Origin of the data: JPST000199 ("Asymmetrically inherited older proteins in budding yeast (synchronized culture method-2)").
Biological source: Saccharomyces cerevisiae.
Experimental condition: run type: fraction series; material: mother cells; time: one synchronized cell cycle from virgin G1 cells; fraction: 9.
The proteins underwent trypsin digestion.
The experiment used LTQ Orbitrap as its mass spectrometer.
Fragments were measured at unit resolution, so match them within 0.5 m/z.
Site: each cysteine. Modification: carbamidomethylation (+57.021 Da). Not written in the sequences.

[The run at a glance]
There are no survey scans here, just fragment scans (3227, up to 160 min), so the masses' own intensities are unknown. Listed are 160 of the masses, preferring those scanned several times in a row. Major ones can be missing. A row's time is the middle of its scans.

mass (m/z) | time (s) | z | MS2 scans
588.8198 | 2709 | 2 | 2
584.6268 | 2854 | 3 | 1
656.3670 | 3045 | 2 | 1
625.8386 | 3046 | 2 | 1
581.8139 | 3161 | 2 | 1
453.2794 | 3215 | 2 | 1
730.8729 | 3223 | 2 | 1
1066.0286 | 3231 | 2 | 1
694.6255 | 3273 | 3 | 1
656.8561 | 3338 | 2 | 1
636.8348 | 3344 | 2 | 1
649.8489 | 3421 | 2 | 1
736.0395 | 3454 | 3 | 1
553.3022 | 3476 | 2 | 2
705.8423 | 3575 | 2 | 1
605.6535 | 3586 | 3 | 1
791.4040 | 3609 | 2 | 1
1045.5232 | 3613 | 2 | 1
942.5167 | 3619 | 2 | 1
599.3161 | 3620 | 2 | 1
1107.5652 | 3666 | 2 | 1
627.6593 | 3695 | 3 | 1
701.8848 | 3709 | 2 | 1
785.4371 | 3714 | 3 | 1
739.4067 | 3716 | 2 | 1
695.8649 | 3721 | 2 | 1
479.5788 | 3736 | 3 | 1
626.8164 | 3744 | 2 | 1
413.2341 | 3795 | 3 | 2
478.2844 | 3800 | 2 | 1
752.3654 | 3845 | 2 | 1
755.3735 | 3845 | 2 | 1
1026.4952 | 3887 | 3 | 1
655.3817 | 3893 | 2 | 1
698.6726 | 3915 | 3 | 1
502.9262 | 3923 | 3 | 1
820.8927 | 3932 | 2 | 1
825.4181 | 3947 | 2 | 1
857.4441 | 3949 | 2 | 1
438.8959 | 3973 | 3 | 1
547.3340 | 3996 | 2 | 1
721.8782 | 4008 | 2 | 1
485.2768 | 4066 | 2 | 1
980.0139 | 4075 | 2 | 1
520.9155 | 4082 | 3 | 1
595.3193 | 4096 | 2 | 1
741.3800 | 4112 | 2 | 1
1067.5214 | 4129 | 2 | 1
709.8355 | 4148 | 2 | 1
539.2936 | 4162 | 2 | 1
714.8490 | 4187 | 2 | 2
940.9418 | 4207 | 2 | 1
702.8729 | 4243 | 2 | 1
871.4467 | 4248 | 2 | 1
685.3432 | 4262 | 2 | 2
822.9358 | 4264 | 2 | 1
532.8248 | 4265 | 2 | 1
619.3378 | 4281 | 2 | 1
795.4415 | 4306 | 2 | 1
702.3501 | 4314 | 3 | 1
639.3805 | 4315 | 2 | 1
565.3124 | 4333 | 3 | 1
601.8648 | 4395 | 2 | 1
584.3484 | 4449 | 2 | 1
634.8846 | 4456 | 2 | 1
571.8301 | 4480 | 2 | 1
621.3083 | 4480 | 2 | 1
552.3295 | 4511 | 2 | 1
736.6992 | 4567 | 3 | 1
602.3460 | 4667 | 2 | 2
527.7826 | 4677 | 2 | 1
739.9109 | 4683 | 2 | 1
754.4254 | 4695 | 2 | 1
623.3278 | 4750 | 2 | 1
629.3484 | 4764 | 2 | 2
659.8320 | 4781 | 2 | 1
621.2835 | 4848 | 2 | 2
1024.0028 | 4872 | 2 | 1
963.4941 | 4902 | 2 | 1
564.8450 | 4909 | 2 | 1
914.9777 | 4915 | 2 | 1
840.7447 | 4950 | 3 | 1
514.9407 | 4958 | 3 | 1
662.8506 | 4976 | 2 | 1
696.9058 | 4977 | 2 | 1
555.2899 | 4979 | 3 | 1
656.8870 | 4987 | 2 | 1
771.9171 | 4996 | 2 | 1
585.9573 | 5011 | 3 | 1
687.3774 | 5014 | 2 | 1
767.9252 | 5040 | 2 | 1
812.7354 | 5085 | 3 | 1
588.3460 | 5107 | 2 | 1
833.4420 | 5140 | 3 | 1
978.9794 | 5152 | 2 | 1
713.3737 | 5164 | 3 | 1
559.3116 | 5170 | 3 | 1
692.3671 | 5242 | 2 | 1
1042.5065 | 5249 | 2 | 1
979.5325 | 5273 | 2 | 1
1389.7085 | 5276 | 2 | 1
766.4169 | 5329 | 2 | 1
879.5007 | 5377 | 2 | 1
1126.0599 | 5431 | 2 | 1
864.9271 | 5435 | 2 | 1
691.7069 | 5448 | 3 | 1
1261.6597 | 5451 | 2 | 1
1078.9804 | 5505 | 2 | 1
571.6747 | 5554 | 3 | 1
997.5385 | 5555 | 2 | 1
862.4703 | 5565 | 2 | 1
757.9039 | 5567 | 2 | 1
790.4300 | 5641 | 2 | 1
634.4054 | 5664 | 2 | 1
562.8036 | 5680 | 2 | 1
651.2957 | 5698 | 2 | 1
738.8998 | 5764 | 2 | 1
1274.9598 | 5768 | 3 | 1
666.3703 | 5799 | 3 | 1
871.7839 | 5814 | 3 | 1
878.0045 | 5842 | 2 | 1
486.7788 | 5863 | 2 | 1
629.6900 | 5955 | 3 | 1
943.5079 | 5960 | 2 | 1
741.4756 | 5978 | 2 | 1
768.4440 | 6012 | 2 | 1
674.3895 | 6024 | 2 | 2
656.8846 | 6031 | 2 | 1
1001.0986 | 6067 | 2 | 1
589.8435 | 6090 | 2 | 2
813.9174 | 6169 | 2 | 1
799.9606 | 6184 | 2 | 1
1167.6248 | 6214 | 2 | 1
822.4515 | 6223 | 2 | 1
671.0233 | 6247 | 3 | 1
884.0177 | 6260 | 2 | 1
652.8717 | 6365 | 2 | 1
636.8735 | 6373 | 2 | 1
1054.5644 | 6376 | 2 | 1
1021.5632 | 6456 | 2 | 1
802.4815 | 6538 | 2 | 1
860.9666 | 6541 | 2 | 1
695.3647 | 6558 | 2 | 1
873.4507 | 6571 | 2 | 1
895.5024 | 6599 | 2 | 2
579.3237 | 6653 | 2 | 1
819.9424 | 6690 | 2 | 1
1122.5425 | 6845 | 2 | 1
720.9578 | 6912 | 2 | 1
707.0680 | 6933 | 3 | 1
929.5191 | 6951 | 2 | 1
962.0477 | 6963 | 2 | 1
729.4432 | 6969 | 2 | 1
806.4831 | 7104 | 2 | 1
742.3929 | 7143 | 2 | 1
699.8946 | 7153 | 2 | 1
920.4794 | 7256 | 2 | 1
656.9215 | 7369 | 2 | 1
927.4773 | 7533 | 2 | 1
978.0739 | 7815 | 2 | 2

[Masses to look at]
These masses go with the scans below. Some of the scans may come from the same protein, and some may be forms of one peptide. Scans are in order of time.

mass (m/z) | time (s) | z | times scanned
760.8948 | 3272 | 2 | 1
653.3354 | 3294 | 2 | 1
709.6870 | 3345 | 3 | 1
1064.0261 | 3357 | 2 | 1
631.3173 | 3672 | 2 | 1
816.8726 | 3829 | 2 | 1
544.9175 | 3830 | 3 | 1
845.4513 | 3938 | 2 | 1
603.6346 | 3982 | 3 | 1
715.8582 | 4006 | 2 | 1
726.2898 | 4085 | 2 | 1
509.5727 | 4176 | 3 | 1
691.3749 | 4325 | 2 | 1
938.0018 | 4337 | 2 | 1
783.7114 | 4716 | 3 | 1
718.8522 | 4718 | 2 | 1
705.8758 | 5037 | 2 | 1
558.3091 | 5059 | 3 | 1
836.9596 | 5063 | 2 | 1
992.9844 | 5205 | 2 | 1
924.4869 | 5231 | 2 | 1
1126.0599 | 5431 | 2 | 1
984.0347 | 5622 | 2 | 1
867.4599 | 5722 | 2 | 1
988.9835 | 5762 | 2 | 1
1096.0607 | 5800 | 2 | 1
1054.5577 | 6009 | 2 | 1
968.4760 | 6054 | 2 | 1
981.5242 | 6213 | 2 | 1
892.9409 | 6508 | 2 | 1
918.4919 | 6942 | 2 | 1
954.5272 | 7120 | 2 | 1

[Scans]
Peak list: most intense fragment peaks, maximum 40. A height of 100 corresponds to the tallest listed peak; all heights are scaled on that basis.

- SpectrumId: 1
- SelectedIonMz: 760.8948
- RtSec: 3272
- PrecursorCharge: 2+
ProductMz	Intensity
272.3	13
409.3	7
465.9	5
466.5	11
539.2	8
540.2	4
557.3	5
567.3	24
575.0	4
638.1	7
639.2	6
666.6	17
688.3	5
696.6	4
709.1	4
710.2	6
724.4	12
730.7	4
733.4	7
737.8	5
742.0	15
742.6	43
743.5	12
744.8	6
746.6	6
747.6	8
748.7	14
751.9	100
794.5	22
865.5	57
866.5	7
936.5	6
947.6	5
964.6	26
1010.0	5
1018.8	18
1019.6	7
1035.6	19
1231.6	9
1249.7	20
Interpreted peaks: 272.3 = y2; 409.3 = y3; 466.5 = y4; 567.3 = y5; 666.6 = y6; 794.5 = y7; 865.5 = y8; 964.6 = y9; 1035.6 = y10; 575.0 = y11²⁺; 696.6 = y13²⁺; 557.3 = b5; 1249.7 = b12; 947.6 = y9-NH3; 539.2 = b5-H2O; 936.5 = b9-H2O; 1231.6 = b12-H2O; 751.9 = prec-H2O²⁺; 866.5 = y8 13C
Hits:
1. ENELAVAQVTGHPR [99%]

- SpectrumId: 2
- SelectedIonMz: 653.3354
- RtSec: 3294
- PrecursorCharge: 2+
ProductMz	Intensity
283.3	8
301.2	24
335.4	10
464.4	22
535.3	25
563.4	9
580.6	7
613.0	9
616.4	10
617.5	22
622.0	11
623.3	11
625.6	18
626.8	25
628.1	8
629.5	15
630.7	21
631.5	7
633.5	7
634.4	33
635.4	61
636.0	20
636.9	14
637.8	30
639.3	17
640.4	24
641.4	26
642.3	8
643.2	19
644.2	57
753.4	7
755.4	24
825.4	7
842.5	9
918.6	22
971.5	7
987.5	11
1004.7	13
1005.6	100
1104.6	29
Interpreted peaks: 755.4 = y7; 918.6 = y8; 1005.6 = y9; 1104.6 = y10; 301.2 = b3; 283.3 = b3-H2O; 634.4 = b6-H2O; 635.4 = b6-NH3; 644.2 = prec-H2O²⁺
Hits:
1. NSVSYTLAETSK(+6.02) [80%]

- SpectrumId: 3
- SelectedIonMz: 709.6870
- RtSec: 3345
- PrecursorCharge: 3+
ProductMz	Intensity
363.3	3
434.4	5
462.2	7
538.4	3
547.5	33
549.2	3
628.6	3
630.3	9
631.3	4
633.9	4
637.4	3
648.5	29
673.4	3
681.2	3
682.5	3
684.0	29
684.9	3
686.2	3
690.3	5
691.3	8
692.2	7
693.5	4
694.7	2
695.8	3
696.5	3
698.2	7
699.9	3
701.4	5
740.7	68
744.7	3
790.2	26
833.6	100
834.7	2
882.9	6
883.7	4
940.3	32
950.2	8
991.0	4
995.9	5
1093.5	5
Interpreted peaks: 684.0 = y12²⁺; 740.7 = y13²⁺; 790.2 = y14²⁺; 833.6 = y15²⁺; 882.9 = y16²⁺; 940.3 = y17²⁺; 363.3 = b3; 462.2 = b4; 549.2 = b5; 637.4 = b12²⁺; 630.3 = b6-H2O; 648.5 = y11²⁺ or b6
Hits:
1. FTNVSVIAPESQGQHEQQK [90%]

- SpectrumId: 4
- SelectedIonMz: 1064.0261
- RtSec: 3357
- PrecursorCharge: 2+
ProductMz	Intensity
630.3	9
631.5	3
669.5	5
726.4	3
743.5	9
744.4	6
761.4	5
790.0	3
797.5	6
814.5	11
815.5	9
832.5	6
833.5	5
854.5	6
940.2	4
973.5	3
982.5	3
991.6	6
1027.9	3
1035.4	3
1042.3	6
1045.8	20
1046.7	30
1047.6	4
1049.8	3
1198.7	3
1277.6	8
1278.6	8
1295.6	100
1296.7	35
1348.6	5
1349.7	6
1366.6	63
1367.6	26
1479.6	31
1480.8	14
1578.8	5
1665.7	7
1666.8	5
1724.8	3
Interpreted peaks: 669.5 = y5; 797.5 = y6; 854.5 = y7; 982.5 = y8; 1198.7 = y10; 1295.6 = y11; 1366.6 = y12; 1479.6 = y13; 1665.7 = y15; 940.2 = y17²⁺; 761.4 = b7; 832.5 = b8; 1724.8 = b16; 1277.6 = y11-H2O; 1348.6 = y12-H2O; 1349.7 = y12-NH3; 630.3 = b6-H2O; 743.5 = b7-H2O; 814.5 = b8-H2O; 1296.7 = y11 13C; 1367.6 = y12 13C; 1480.8 = y13 13C; 1666.8 = y15 13C
Hits:
1. FTNVSVIAPESQGQHEQQK [99%]

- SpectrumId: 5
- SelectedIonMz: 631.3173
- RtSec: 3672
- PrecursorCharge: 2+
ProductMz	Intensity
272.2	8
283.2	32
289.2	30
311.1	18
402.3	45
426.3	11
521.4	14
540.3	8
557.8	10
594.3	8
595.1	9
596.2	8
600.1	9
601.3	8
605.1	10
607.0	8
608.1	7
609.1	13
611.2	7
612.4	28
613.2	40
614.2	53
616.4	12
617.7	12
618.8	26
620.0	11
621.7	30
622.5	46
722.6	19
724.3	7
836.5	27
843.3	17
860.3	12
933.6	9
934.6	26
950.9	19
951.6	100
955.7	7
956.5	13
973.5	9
Interpreted peaks: 521.4 = y4; 722.6 = y6; 951.6 = y8; 311.1 = b2; 426.3 = b3; 540.3 = b4; 933.6 = y8-H2O; 934.6 = y8-NH3; 724.3 = b6-NH3; 283.2 = a2; 836.5 = y7 or b7-H2O; 622.5 = prec-H2O²⁺
Hits:
1. FYDNSNLINR(+6.02) [99%]

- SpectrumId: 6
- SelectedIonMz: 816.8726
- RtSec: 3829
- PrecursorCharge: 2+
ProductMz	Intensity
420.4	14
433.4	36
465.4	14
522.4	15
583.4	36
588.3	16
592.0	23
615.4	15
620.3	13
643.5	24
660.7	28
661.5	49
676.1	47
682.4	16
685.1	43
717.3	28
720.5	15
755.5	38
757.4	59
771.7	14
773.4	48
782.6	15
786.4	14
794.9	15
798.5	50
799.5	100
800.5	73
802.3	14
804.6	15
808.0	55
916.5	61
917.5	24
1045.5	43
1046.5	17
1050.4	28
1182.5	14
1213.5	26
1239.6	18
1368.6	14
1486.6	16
Interpreted peaks: 420.4 = y3; 583.4 = y4; 682.4 = y5; 916.5 = y7; 1045.5 = y8; 1182.5 = y9; 592.0 = y9²⁺; 1239.6 = y10; 620.3 = y10²⁺; 1368.6 = y11; 685.1 = y11²⁺; 588.3 = b5; 717.3 = b6; 1050.4 = b9; 1213.5 = b10; 1486.6 = b12; 808.0 = prec-H2O²⁺; 917.5 = y7 13C; 1046.5 = y8 13C
Hits:
1. TYEGHESFVYCIK [99%]

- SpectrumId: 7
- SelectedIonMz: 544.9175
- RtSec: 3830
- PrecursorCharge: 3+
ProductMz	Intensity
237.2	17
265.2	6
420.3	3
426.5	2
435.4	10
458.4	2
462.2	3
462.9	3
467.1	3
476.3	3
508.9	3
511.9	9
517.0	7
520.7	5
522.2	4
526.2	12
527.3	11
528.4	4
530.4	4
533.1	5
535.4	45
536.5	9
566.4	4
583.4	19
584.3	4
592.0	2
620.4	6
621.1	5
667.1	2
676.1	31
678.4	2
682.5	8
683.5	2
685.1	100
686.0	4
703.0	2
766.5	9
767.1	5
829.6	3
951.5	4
The same neutral mass as scan 6, at another charge and at about the same time. Shared peaks include that scan's y3, y4, y5, y9²⁺, y10²⁺ and y11²⁺.
Interpreted peaks: 420.3 = y3; 583.4 = y4; 682.5 = y5; 829.6 = y6; 592.0 = y9²⁺; 620.4 = y10²⁺; 685.1 = y11²⁺; 766.5 = y12²⁺; 265.2 = b2; 951.5 = b8; 476.3 = b8²⁺; 526.2 = b9²⁺; 566.4 = y4-NH3; 676.1 = y11-H2O²⁺; 237.2 = a2; 584.3 = y4 13C; 683.5 = y5 13C
Hits:
1. TYEGHESFVYCIK [99%]

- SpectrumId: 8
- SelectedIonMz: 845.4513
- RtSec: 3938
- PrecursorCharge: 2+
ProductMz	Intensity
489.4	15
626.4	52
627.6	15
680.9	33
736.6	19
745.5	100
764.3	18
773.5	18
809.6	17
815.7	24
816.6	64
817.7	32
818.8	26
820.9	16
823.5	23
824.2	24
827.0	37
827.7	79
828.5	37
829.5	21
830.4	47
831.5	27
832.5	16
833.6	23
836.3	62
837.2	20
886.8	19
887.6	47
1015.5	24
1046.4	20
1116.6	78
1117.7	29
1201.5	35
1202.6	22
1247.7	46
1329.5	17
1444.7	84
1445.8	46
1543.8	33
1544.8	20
Interpreted peaks: 745.5 = y6; 816.6 = y7; 887.6 = y8; 1015.5 = y9; 1116.6 = y10; 1247.7 = y11; 680.9 = y12²⁺; 736.6 = y13-H2O²⁺; 836.3 = prec-H2O²⁺; 817.7 = y7 13C; 1117.7 = y10 13C
Hits:
1. TVEIMTQAALHQDVK(+6.02) [99%]

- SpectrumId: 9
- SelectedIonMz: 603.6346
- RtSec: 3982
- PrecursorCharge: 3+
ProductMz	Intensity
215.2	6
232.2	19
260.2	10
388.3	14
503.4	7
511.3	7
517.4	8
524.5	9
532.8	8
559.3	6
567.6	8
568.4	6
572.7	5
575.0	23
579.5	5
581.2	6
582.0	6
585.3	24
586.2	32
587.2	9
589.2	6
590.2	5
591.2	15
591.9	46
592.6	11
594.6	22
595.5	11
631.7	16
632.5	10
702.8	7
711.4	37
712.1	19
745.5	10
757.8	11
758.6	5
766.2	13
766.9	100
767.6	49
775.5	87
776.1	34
Interpreted peaks: 388.3 = y3; 503.4 = y4; 745.5 = y6; 524.5 = y9²⁺; 575.0 = y10²⁺; 631.7 = y11²⁺; 775.5 = y13²⁺; 517.4 = y13³⁺; 260.2 = b2; 532.8 = b9²⁺; 232.2 = a2; 711.4 = b12²⁺ or y12²⁺
Hits:
1. CVQCITSNTLEDLKK [99%]

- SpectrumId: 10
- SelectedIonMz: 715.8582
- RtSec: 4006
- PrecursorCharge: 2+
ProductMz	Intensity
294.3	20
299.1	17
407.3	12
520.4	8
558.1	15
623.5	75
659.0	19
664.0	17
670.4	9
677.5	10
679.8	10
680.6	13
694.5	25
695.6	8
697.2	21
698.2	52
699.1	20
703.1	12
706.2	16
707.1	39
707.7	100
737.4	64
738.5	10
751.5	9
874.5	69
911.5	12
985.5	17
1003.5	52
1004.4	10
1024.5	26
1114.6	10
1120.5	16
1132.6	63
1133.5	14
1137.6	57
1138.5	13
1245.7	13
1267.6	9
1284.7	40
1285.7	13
Interpreted peaks: 294.3 = y2; 407.3 = y3; 520.4 = y4; 737.4 = y6; 874.5 = y7; 1003.5 = y8; 1132.6 = y9; 1245.7 = y10; 623.5 = y10²⁺; 659.0 = y11²⁺; 299.1 = b3; 694.5 = b6; 751.5 = b7; 1024.5 = b9; 1137.6 = b10; 1284.7 = b11; 985.5 = y8-H2O; 1114.6 = y9-H2O; 1120.5 = b10-NH3; 1267.6 = b11-NH3; 707.1 = prec-H2O²⁺; 707.7 = prec-NH3²⁺; 695.6 = b6 13C; 738.5 = y6 13C; 1004.4 = y8 13C; 1133.5 = y9 13C; 1138.5 = b10 13C; 1285.7 = b11 13C
Hits:
1. NALEEHGCILFK [99%]

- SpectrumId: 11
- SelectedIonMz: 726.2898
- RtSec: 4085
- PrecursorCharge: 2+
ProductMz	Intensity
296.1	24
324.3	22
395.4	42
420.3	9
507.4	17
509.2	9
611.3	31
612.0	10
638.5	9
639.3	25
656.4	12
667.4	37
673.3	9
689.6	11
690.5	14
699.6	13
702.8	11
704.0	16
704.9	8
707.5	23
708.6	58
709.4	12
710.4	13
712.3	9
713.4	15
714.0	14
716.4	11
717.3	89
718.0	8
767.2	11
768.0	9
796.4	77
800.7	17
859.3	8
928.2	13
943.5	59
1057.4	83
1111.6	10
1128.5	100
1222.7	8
Interpreted peaks: 420.3 = y3; 507.4 = y4; 667.4 = y5; 796.4 = y6; 943.5 = y7; 1057.4 = y8; 1128.5 = y9; 324.3 = b2; 395.4 = b3; 509.2 = b4; 656.4 = b5; 1111.6 = y9-NH3; 638.5 = b5-H2O; 639.3 = b5-NH3; 296.1 = a2; 717.3 = prec-H2O²⁺
Hits:
1. CYANFECSSWK [99%]

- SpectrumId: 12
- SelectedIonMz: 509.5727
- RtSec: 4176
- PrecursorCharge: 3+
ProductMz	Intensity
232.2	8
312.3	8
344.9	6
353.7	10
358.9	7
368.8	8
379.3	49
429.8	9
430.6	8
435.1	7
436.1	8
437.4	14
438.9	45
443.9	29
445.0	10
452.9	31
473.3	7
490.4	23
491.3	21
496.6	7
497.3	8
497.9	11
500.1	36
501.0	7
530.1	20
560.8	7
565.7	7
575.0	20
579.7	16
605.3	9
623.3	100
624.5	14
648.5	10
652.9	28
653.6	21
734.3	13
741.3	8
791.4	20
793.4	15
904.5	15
Interpreted peaks: 232.2 = y2; 379.3 = y3; 623.3 = y5; 312.3 = y5²⁺; 368.8 = y6²⁺; 793.4 = y7; 500.1 = b4; 734.3 = b6; 791.4 = b7; 904.5 = b8; 452.9 = b8²⁺; 575.0 = b10²⁺; 648.5 = b11²⁺; 605.3 = y5-H2O; 358.9 = b6-H2O²⁺; 443.9 = b8-H2O²⁺; 565.7 = b10-H2O²⁺; 501.0 = b4 13C; 624.5 = y5 13C
Hits:
1. YAHQSFGLDEFGR [99%]

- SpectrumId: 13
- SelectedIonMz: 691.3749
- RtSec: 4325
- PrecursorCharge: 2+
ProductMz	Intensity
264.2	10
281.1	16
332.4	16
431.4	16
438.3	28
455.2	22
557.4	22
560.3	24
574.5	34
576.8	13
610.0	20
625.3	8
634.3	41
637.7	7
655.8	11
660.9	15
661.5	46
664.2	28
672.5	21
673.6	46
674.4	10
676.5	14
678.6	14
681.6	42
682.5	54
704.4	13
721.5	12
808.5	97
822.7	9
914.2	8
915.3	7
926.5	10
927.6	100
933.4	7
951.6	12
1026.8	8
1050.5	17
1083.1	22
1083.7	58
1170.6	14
Interpreted peaks: 927.6 = y8; 1026.8 = y9; 1083.7 = y10; 1170.6 = y11; 634.3 = y12²⁺; 455.2 = b5; 625.3 = y12-H2O²⁺; 281.1 = b3-H2O; 438.3 = b5-NH3; 682.5 = prec-H2O²⁺
Hits:
1. NPSGVLFTEVNAK(+6.02) [75%]

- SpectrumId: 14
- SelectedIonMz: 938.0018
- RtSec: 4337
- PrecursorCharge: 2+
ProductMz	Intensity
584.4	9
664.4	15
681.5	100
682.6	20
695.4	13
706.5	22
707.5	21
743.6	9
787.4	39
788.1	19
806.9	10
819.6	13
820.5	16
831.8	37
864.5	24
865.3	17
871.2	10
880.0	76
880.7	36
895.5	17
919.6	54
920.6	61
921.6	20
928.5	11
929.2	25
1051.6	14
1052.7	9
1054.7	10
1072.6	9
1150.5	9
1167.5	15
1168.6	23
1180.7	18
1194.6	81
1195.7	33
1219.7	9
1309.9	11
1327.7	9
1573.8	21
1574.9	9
Interpreted peaks: 695.4 = y6; 1194.6 = y11; 831.8 = y15²⁺; 681.5 = b6; 1051.6 = b10; 1180.7 = b11; 1327.7 = b12; 664.4 = b6-NH3; 819.6 = b8-H2O; 820.5 = b8-NH3; 920.6 = b9-H2O or y8-NH3; 1309.9 = y12 or b12-H2O; 929.2 = prec-H2O²⁺; 682.6 = b6 13C; 1052.7 = b10 13C; 1195.7 = y11 13C
Hits:
1. NVPVRDGVTIEFSTNVK [99%]

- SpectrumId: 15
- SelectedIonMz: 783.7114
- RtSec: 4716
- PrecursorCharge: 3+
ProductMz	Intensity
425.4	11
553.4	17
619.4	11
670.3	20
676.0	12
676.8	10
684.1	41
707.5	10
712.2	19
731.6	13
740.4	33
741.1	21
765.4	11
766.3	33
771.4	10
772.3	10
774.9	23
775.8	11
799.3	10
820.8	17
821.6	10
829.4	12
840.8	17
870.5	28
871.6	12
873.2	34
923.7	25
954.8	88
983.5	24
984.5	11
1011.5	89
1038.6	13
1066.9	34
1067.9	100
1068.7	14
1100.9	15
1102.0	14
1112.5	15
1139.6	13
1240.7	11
Interpreted peaks: 670.3 = y5; 799.3 = y6; 870.5 = y7; 983.5 = y8; 1112.5 = y9; 553.4 = y14³⁺; 873.2 = y15²⁺; 954.8 = y16²⁺; 1011.5 = y17²⁺; 1067.9 = y18²⁺; 619.4 = b11²⁺; 684.1 = b12²⁺; 740.4 = b13²⁺; 840.8 = b15²⁺; 1066.9 = b18²⁺; 731.6 = b13-H2O²⁺; 829.4 = b7 or y14²⁺; 871.6 = y7 13C; 984.5 = y8 13C
Hits:
1. SQLLYSHSLAHELAEYCEAK [99%]

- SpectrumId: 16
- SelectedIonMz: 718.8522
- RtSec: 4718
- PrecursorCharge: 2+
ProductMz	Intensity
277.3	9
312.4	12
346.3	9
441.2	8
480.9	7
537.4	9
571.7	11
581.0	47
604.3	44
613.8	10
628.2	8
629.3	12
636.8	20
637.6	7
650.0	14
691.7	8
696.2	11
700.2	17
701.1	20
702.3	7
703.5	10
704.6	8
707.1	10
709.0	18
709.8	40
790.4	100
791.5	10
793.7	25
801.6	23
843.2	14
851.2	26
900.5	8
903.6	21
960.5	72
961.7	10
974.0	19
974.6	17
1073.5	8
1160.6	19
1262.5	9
Interpreted peaks: 312.4 = y2; 441.2 = y3; 604.3 = y4; 790.4 = y5; 903.6 = y6; 960.5 = y7; 480.9 = y7²⁺; 1073.5 = y8; 537.4 = y8²⁺; 1160.6 = y9; 581.0 = y9²⁺; 277.3 = b2; 346.3 = b3-H2O; 629.3 = b6-H2O; 709.8 = prec-H2O²⁺; 791.5 = y5 13C; 961.7 = y7 13C
Hits:
1. FESLGIWYEHR [99%]

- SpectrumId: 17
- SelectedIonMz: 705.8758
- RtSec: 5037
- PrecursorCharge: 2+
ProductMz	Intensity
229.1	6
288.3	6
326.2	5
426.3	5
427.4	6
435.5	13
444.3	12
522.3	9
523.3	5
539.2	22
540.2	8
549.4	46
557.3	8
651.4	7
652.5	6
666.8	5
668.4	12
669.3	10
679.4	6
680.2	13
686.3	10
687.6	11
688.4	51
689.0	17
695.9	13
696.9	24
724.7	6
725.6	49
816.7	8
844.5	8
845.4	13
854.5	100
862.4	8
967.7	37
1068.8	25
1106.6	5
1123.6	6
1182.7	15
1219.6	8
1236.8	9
Interpreted peaks: 725.6 = y6; 854.5 = y7; 967.7 = y8; 1068.8 = y9; 1182.7 = y10; 229.1 = b2; 444.3 = b4; 557.3 = b5; 686.3 = b6; 651.4 = y5-NH3; 326.2 = b3-NH3; 426.3 = b4-H2O; 427.4 = b4-NH3; 539.2 = b5-H2O; 668.4 = y5 or b6-H2O; 696.9 = prec-H2O²⁺
Hits:
1. NNNTIEGLNFIR(+6.02) [99%]

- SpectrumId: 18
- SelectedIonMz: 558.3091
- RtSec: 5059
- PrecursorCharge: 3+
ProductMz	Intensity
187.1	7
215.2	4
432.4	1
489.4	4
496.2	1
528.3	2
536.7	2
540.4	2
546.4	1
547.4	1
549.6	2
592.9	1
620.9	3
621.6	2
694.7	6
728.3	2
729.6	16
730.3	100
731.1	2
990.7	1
Interpreted peaks: 620.9 = y12²⁺; 694.7 = y13²⁺; 730.3 = y14²⁺; 215.2 = b2; 546.4 = b5; 187.1 = a2
Hits:
1. TIAFIHPDLGIGGAER(+6.02) [90%]

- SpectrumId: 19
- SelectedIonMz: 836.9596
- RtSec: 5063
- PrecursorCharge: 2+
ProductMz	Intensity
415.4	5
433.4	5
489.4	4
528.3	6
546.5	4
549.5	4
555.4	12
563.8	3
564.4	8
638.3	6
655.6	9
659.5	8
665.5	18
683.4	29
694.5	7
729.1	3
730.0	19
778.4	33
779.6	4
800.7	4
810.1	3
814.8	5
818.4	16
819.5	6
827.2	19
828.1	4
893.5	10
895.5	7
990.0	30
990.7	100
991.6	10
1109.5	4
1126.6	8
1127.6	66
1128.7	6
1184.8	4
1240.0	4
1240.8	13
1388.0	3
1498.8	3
The same neutral mass as scan 18, in a different charge state and at about the same time. Shared peaks include that scan's b5, y13²⁺ and y14²⁺.
Interpreted peaks: 778.4 = y8; 893.5 = y9; 990.7 = y10; 1127.6 = y11; 564.4 = y11²⁺; 1240.8 = y12; 1388.0 = y13; 694.5 = y13²⁺; 730.0 = y14²⁺; 433.4 = b4; 546.5 = b5; 683.4 = b6; 895.5 = b8; 1109.5 = y11-H2O; 555.4 = y11-H2O²⁺; 415.4 = b4-H2O; 528.3 = b5-H2O; 655.6 = a6; 665.5 = y7 or b6-H2O; 779.6 = y8 13C; 991.6 = y10 13C; 1128.7 = y11 13C
Hits:
1. TIAFIHPDLGIGGAER(+6.02) [99%]

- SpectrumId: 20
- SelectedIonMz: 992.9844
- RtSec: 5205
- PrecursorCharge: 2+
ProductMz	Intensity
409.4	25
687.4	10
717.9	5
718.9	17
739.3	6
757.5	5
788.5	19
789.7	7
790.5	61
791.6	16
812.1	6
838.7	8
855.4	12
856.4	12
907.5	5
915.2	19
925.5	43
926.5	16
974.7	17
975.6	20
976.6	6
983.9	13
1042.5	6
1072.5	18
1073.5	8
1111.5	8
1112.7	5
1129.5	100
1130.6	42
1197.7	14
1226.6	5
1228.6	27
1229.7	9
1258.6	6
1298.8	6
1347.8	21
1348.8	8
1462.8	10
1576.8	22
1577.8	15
Interpreted peaks: 409.4 = y3; 687.4 = y5; 1226.6 = y10; 1298.8 = b12; 1576.8 = b14; 757.5 = y6-NH3; 1072.5 = y9-NH3; 983.9 = prec-H2O²⁺; 1073.5 = y9-NH3 13C; 1577.8 = b14 13C
Hits:
1. LAPLSR(+6.02)DHSNNSYDEEK(+4.03) [35%]

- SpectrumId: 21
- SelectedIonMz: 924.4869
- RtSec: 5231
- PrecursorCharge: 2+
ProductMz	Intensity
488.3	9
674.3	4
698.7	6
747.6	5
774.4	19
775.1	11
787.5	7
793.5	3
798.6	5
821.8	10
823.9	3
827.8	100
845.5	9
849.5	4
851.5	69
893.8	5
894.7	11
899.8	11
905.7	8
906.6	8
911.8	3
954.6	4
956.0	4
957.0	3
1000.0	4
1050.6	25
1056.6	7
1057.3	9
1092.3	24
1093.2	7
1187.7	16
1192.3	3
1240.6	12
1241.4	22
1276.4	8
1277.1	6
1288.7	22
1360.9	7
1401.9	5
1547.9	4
Interpreted peaks: 488.3 = y4; 747.6 = y7; 894.7 = y8; 1050.6 = y10; 1187.7 = y11; 1288.7 = y12; 1401.9 = y13; 793.5 = y15²⁺; 798.6 = b7; 954.6 = b9; 1360.9 = b13
Hits:
1. VYALITHGVFSGDALER [99%]

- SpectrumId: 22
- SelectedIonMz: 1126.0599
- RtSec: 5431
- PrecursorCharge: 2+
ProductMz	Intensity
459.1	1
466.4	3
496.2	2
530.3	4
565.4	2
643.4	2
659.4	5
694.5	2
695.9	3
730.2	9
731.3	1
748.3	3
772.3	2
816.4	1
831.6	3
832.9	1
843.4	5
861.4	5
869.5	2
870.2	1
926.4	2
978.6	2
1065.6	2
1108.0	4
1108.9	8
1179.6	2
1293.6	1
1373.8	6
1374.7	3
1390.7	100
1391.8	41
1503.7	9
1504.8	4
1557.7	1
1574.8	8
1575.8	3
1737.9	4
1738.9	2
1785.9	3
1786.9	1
Interpreted peaks: 466.4 = y3; 565.4 = y4; 694.5 = y5; 831.6 = y6; 978.6 = y7; 1065.6 = y8; 1390.7 = y11; 695.9 = y11²⁺; 1503.7 = y12; 1574.8 = y13; 1737.9 = y14; 869.5 = y14²⁺; 748.3 = b7; 861.4 = b8; 1785.9 = b16; 1373.8 = y11-NH3; 496.2 = b5-H2O; 659.4 = b6-H2O; 730.2 = b7-H2O; 843.4 = b8-H2O; 731.3 = b7-H2O 13C; 1374.7 = y11-NH3 13C; 1391.8 = y11 13C; 1504.8 = y12 13C; 1575.8 = y13 13C; 1738.9 = y14 13C; 1786.9 = b16 13C
Hits:
1. EASLLYAIPNNSFHEVYQR [99%]

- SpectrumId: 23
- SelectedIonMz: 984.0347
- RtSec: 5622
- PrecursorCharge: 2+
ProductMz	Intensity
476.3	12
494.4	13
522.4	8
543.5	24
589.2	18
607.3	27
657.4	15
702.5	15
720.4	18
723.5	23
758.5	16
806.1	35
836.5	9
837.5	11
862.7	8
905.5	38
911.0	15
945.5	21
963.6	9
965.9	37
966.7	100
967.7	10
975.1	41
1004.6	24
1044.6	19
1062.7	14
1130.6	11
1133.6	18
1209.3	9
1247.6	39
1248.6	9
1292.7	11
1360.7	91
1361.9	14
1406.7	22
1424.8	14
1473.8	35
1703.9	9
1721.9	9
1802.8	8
Interpreted peaks: 543.5 = y5; 657.4 = y6; 758.5 = y7; 905.5 = y8; 1004.6 = y9; 1133.6 = y10; 1247.6 = y11; 1360.7 = y12; 1473.8 = y13; 806.1 = y14²⁺; 862.7 = y15²⁺; 607.3 = b5; 720.4 = b6; 963.6 = b8; 1062.7 = b9; 1424.8 = b12; 1721.9 = b15; 476.3 = b4-H2O; 589.2 = b5-H2O; 702.5 = b6-H2O; 945.5 = b8-H2O; 1044.6 = b9-H2O; 1292.7 = b11-H2O; 1406.7 = b12-H2O; 1703.9 = b15-H2O; 1802.8 = b16-H2O; 975.1 = prec-H2O²⁺; 1248.6 = y11 13C
Hits:
1. ENLHILNEVFTNPSIVK [99%]

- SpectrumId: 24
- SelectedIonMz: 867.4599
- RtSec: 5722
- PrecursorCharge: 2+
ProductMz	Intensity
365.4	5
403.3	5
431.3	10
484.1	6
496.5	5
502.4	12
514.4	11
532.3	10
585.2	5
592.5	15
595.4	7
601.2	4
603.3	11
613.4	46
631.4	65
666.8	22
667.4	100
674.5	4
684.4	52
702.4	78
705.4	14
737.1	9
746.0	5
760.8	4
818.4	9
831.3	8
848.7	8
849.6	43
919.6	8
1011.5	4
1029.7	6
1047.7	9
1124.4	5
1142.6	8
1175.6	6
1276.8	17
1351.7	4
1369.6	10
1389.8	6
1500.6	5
Interpreted peaks: 365.4 = y3; 592.5 = y5; 705.4 = y6; 818.4 = y7; 919.6 = y8; 1047.7 = y9; 1175.6 = y10; 1276.8 = y11; 1389.8 = y12; 746.0 = y13²⁺; 1142.6 = b10; 1369.6 = b12; 1500.6 = b13; 737.1 = y13-H2O²⁺; 1011.5 = b9-H2O; 1351.7 = b12-H2O
Hits:
1. NETLTQQTIINIMSK [99%]

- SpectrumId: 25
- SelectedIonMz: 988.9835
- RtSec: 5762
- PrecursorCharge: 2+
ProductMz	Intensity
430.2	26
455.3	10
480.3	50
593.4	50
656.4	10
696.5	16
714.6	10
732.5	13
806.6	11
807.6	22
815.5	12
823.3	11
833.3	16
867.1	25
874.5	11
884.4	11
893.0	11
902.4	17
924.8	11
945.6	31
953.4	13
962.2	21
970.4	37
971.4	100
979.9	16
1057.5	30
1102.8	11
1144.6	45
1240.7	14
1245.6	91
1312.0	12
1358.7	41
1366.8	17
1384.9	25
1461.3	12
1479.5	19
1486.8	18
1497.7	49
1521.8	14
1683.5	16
Interpreted peaks: 480.3 = y3; 593.4 = y4; 807.6 = y6; 970.4 = y7; 1057.5 = y8; 1144.6 = y9; 1245.6 = y10; 1358.7 = y11; 1486.8 = y12; 945.6 = y16²⁺; 732.5 = b7; 833.3 = b8; 1497.7 = b14; 953.4 = y7-NH3; 893.0 = y15-H2O²⁺; 815.5 = b8-H2O; 902.4 = b9-H2O; 1366.8 = b13-H2O; 979.9 = prec-H2O²⁺
Hits:
1. SSTSQQITSSYDVIWFK [99%]

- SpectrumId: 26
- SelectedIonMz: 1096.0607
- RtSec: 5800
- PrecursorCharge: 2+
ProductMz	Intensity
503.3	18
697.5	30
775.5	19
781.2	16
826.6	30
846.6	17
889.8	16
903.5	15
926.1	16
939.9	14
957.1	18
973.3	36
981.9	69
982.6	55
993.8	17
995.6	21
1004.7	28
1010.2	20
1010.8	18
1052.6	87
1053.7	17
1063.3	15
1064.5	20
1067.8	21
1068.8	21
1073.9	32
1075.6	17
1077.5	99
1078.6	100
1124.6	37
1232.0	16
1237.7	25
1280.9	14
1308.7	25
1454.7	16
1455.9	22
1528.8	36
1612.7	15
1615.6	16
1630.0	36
Interpreted peaks: 503.3 = y4; 697.5 = y6; 826.6 = y7; 1010.8 = y9; 1124.6 = y10; 1237.7 = y11; 1308.7 = y12; 1528.8 = y14; 1630.0 = y15; 957.1 = y18²⁺; 1067.8 = b10
Hits:
1. YDIAVTGYALNALEGHSQLR [99%]

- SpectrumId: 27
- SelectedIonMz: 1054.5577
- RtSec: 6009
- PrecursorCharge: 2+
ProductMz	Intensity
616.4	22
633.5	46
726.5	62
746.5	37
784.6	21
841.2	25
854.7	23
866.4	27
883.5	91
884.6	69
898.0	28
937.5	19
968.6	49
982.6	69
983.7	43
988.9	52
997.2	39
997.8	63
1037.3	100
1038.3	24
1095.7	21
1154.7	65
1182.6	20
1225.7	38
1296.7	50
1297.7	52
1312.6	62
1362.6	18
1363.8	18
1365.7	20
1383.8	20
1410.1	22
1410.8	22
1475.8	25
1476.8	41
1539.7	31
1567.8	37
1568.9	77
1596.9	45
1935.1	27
Interpreted peaks: 633.5 = y5; 746.5 = y6; 883.5 = y7; 982.6 = y8; 1095.7 = y9; 1182.6 = y10; 1296.7 = y11; 1567.8 = y14; 841.2 = y15²⁺; 898.0 = y16²⁺; 997.2 = y18²⁺; 1225.7 = b12; 1475.8 = b14; 616.4 = y5-NH3; 866.4 = y7-NH3; 784.6 = y14²⁺ or a8; 983.7 = y8 13C
Hits:
1. DQALIGTINSIVHINSQER [99%]

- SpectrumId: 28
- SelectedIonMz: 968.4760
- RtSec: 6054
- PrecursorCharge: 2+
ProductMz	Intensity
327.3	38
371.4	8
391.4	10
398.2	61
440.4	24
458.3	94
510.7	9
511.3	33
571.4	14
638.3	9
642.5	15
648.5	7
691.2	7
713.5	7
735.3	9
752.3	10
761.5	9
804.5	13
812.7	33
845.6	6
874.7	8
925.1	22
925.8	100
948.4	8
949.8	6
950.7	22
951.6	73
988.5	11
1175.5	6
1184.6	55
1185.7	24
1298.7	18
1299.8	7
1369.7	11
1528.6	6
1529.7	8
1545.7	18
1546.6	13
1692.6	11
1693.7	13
Interpreted peaks: 391.4 = y3; 761.5 = y6; 874.7 = y7; 988.5 = y8; 1184.6 = y10; 1298.7 = y11; 1369.7 = y12; 638.3 = b5; 752.3 = b6; 948.4 = b8; 1175.5 = b10; 1545.7 = b13; 1692.6 = b14; 735.3 = b6-NH3; 1528.6 = b13-NH3; 1185.7 = y10 13C; 1299.8 = y11 13C; 1546.6 = b13 13C; 1693.7 = b14 13C
Hits:
1. CFMQANPVNIQEIFPK [99%]

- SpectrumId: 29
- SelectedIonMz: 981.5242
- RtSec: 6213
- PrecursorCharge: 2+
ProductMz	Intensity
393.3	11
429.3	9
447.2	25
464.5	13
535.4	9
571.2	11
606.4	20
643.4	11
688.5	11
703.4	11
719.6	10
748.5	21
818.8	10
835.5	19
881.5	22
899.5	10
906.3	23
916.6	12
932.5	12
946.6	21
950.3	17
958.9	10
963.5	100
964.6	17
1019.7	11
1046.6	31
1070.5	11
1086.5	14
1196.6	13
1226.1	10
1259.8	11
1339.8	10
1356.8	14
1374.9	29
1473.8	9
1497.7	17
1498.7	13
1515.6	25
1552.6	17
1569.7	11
Interpreted peaks: 447.2 = y4; 748.5 = y7; 906.3 = y9; 1019.7 = y10; 703.4 = y13²⁺; 1515.6 = b14; 643.4 = y6-H2O; 1196.6 = b11-H2O; 1497.7 = b14-H2O
Hits:
1. NILESCLLLSASTLGNTR [80%]

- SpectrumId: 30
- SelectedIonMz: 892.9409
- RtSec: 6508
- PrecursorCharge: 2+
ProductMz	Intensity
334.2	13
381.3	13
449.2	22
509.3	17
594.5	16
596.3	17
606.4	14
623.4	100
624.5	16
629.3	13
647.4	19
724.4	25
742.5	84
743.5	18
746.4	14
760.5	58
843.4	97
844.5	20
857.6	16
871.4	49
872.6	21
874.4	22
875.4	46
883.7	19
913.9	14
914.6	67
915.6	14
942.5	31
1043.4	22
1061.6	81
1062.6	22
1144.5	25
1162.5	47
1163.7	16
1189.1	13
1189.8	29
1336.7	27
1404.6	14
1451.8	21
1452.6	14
Interpreted peaks: 629.3 = y5; 742.5 = y6; 843.4 = y7; 914.6 = y8; 1061.6 = y9; 1189.8 = y10; 1336.7 = y11; 1451.8 = y12; 334.2 = b2; 449.2 = b3; 596.3 = b4; 724.4 = b5; 871.4 = b6; 942.5 = b7; 1043.4 = b8; 743.5 = y6 13C; 844.5 = y7 13C; 915.6 = y8 13C; 1062.6 = y9 13C
Hits:
1. FWDFQFATLNQSFK(+6.02) [99%]

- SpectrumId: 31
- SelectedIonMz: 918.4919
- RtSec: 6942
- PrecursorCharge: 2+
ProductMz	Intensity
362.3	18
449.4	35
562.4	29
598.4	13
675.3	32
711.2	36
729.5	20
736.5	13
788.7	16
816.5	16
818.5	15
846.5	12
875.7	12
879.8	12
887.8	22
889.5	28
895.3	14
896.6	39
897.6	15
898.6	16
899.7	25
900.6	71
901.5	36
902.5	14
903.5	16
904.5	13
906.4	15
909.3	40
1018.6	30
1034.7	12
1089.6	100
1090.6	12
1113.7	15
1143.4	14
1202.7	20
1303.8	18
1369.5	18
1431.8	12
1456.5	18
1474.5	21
Interpreted peaks: 362.3 = y4; 449.4 = y5; 562.4 = y6; 675.3 = y7; 788.7 = y8; 889.5 = y9; 1018.6 = y10; 1089.6 = y11; 1202.7 = y12; 1303.8 = y13; 1431.8 = y14; 818.5 = b8; 816.5 = y16-H2O²⁺; 729.5 = b7-H2O; 909.3 = prec-H2O²⁺; 1090.6 = y11 13C
Hits:
1. SVSMQTIAETIILSSAGK [99%]

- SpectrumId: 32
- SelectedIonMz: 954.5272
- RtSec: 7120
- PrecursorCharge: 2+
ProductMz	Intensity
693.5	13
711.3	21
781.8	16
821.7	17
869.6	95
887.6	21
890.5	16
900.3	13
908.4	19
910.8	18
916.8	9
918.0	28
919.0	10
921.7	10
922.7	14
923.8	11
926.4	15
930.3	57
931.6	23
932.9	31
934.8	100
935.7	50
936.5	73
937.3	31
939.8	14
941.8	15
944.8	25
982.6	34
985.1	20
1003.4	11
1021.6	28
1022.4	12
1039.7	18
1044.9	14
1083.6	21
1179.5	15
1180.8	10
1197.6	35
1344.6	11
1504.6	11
Interpreted peaks: 869.6 = y9; 982.6 = y10; 1083.6 = y11; 1197.6 = y12; 1344.6 = y13; 711.3 = b6; 926.4 = b8; 1039.7 = b9; 1504.6 = b14; 693.5 = b6-H2O; 908.4 = b8-H2O; 1021.6 = b9-H2O; 1022.4 = b9-H2O 13C
Hits:
1. TFVDTFNTLPLAAIVTGK [90%]

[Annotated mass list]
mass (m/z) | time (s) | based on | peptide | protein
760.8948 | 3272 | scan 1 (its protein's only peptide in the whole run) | ENELAVAQVTGHPR | LYS2 (rests on one peptide)
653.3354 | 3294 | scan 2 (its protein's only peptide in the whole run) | NSVSYTLAETSK(+6.02) (uncertain) | UBP10, if the peptide is right (rests on one peptide)
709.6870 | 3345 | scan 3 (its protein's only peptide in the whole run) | FTNVSVIAPESQGQHEQQK | NUP53 (rests on one peptide)
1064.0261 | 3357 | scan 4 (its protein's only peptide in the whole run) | FTNVSVIAPESQGQHEQQK | NUP53 (rests on one peptide)
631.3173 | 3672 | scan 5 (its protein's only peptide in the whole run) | FYDNSNLINR(+6.02) | CCC1 (rests on one peptide)
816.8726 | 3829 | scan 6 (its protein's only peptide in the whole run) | TYEGHESFVYCIK | DOA1 (rests on one peptide)
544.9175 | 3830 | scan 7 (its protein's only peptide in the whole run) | TYEGHESFVYCIK | DOA1 (rests on one peptide)
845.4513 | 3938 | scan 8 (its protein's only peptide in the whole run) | TVEIMTQAALHQDVK(+6.02) | SDA1 (rests on one peptide)
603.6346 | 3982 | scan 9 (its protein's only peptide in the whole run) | CVQCITSNTLEDLKK | TRL1 (rests on one peptide)
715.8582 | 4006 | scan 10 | NALEEHGCILFK | GDH2
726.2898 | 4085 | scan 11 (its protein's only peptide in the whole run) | CYANFECSSWK | EFM5 (rests on one peptide)
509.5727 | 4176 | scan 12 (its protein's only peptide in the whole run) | YAHQSFGLDEFGR | TKL2 (rests on one peptide)
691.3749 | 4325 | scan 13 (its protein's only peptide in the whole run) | NPSGVLFTEVNAK(+6.02) (uncertain) | MRPL15, if the peptide is right (rests on one peptide)
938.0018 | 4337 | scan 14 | NVPVRDGVTIEFSTNVK | RPL9A (or a close relative)
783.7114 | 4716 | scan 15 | SQLLYSHSLAHELAEYCEAK | GLY1
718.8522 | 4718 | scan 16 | FESLGIWYEHR | IDP2
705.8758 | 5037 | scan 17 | NNNTIEGLNFIR(+6.02) | HRI1
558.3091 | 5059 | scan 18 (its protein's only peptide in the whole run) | TIAFIHPDLGIGGAER(+6.02) | ALG2 (rests on one peptide)
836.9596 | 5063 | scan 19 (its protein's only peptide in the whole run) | TIAFIHPDLGIGGAER(+6.02) | ALG2 (rests on one peptide)
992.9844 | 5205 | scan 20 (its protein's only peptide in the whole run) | LAPLSR(+6.02)DHSNNSYDEEK(+4.03) (only a guess) | PSR2, if the peptide is right (rests on one peptide)
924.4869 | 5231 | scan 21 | VYALITHGVFSGDALER | PRS5
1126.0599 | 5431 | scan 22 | EASLLYAIPNNSFHEVYQR | GDH2
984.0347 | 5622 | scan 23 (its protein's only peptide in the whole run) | ENLHILNEVFTNPSIVK | RRP6 (rests on one peptide)
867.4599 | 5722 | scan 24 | NETLTQQTIINIMSK | GDH2
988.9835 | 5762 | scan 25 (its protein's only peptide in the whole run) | SSTSQQITSSYDVIWFK | YUH1 (rests on one peptide)
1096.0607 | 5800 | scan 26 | YDIAVTGYALNALEGHSQLR | SPF1
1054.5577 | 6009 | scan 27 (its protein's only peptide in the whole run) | DQALIGTINSIVHINSQER | SIR2 (rests on one peptide)
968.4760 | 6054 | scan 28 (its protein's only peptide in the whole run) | CFMQANPVNIQEIFPK | MNN1 (rests on one peptide)
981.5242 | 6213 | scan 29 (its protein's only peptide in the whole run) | NILESCLLLSASTLGNTR (uncertain) | NOP9, if the peptide is right (rests on one peptide)
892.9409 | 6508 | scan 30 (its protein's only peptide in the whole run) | FWDFQFATLNQSFK(+6.02) | UTP4 (rests on one peptide)
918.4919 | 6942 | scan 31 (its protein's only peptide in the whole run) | SVSMQTIAETIILSSAGK | SRB5 (rests on one peptide)
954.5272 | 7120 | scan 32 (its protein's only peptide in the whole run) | TFVDTFNTLPLAAIVTGK | PPZ2 (rests on one peptide)

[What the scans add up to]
- Scans 10, 22 and 24: 3 peptides of NAD-specific glutamate dehydrogenase (GDH2, P33327). These scans cover residues 362-380, 438-452 and 902-913 of its 1092 residues.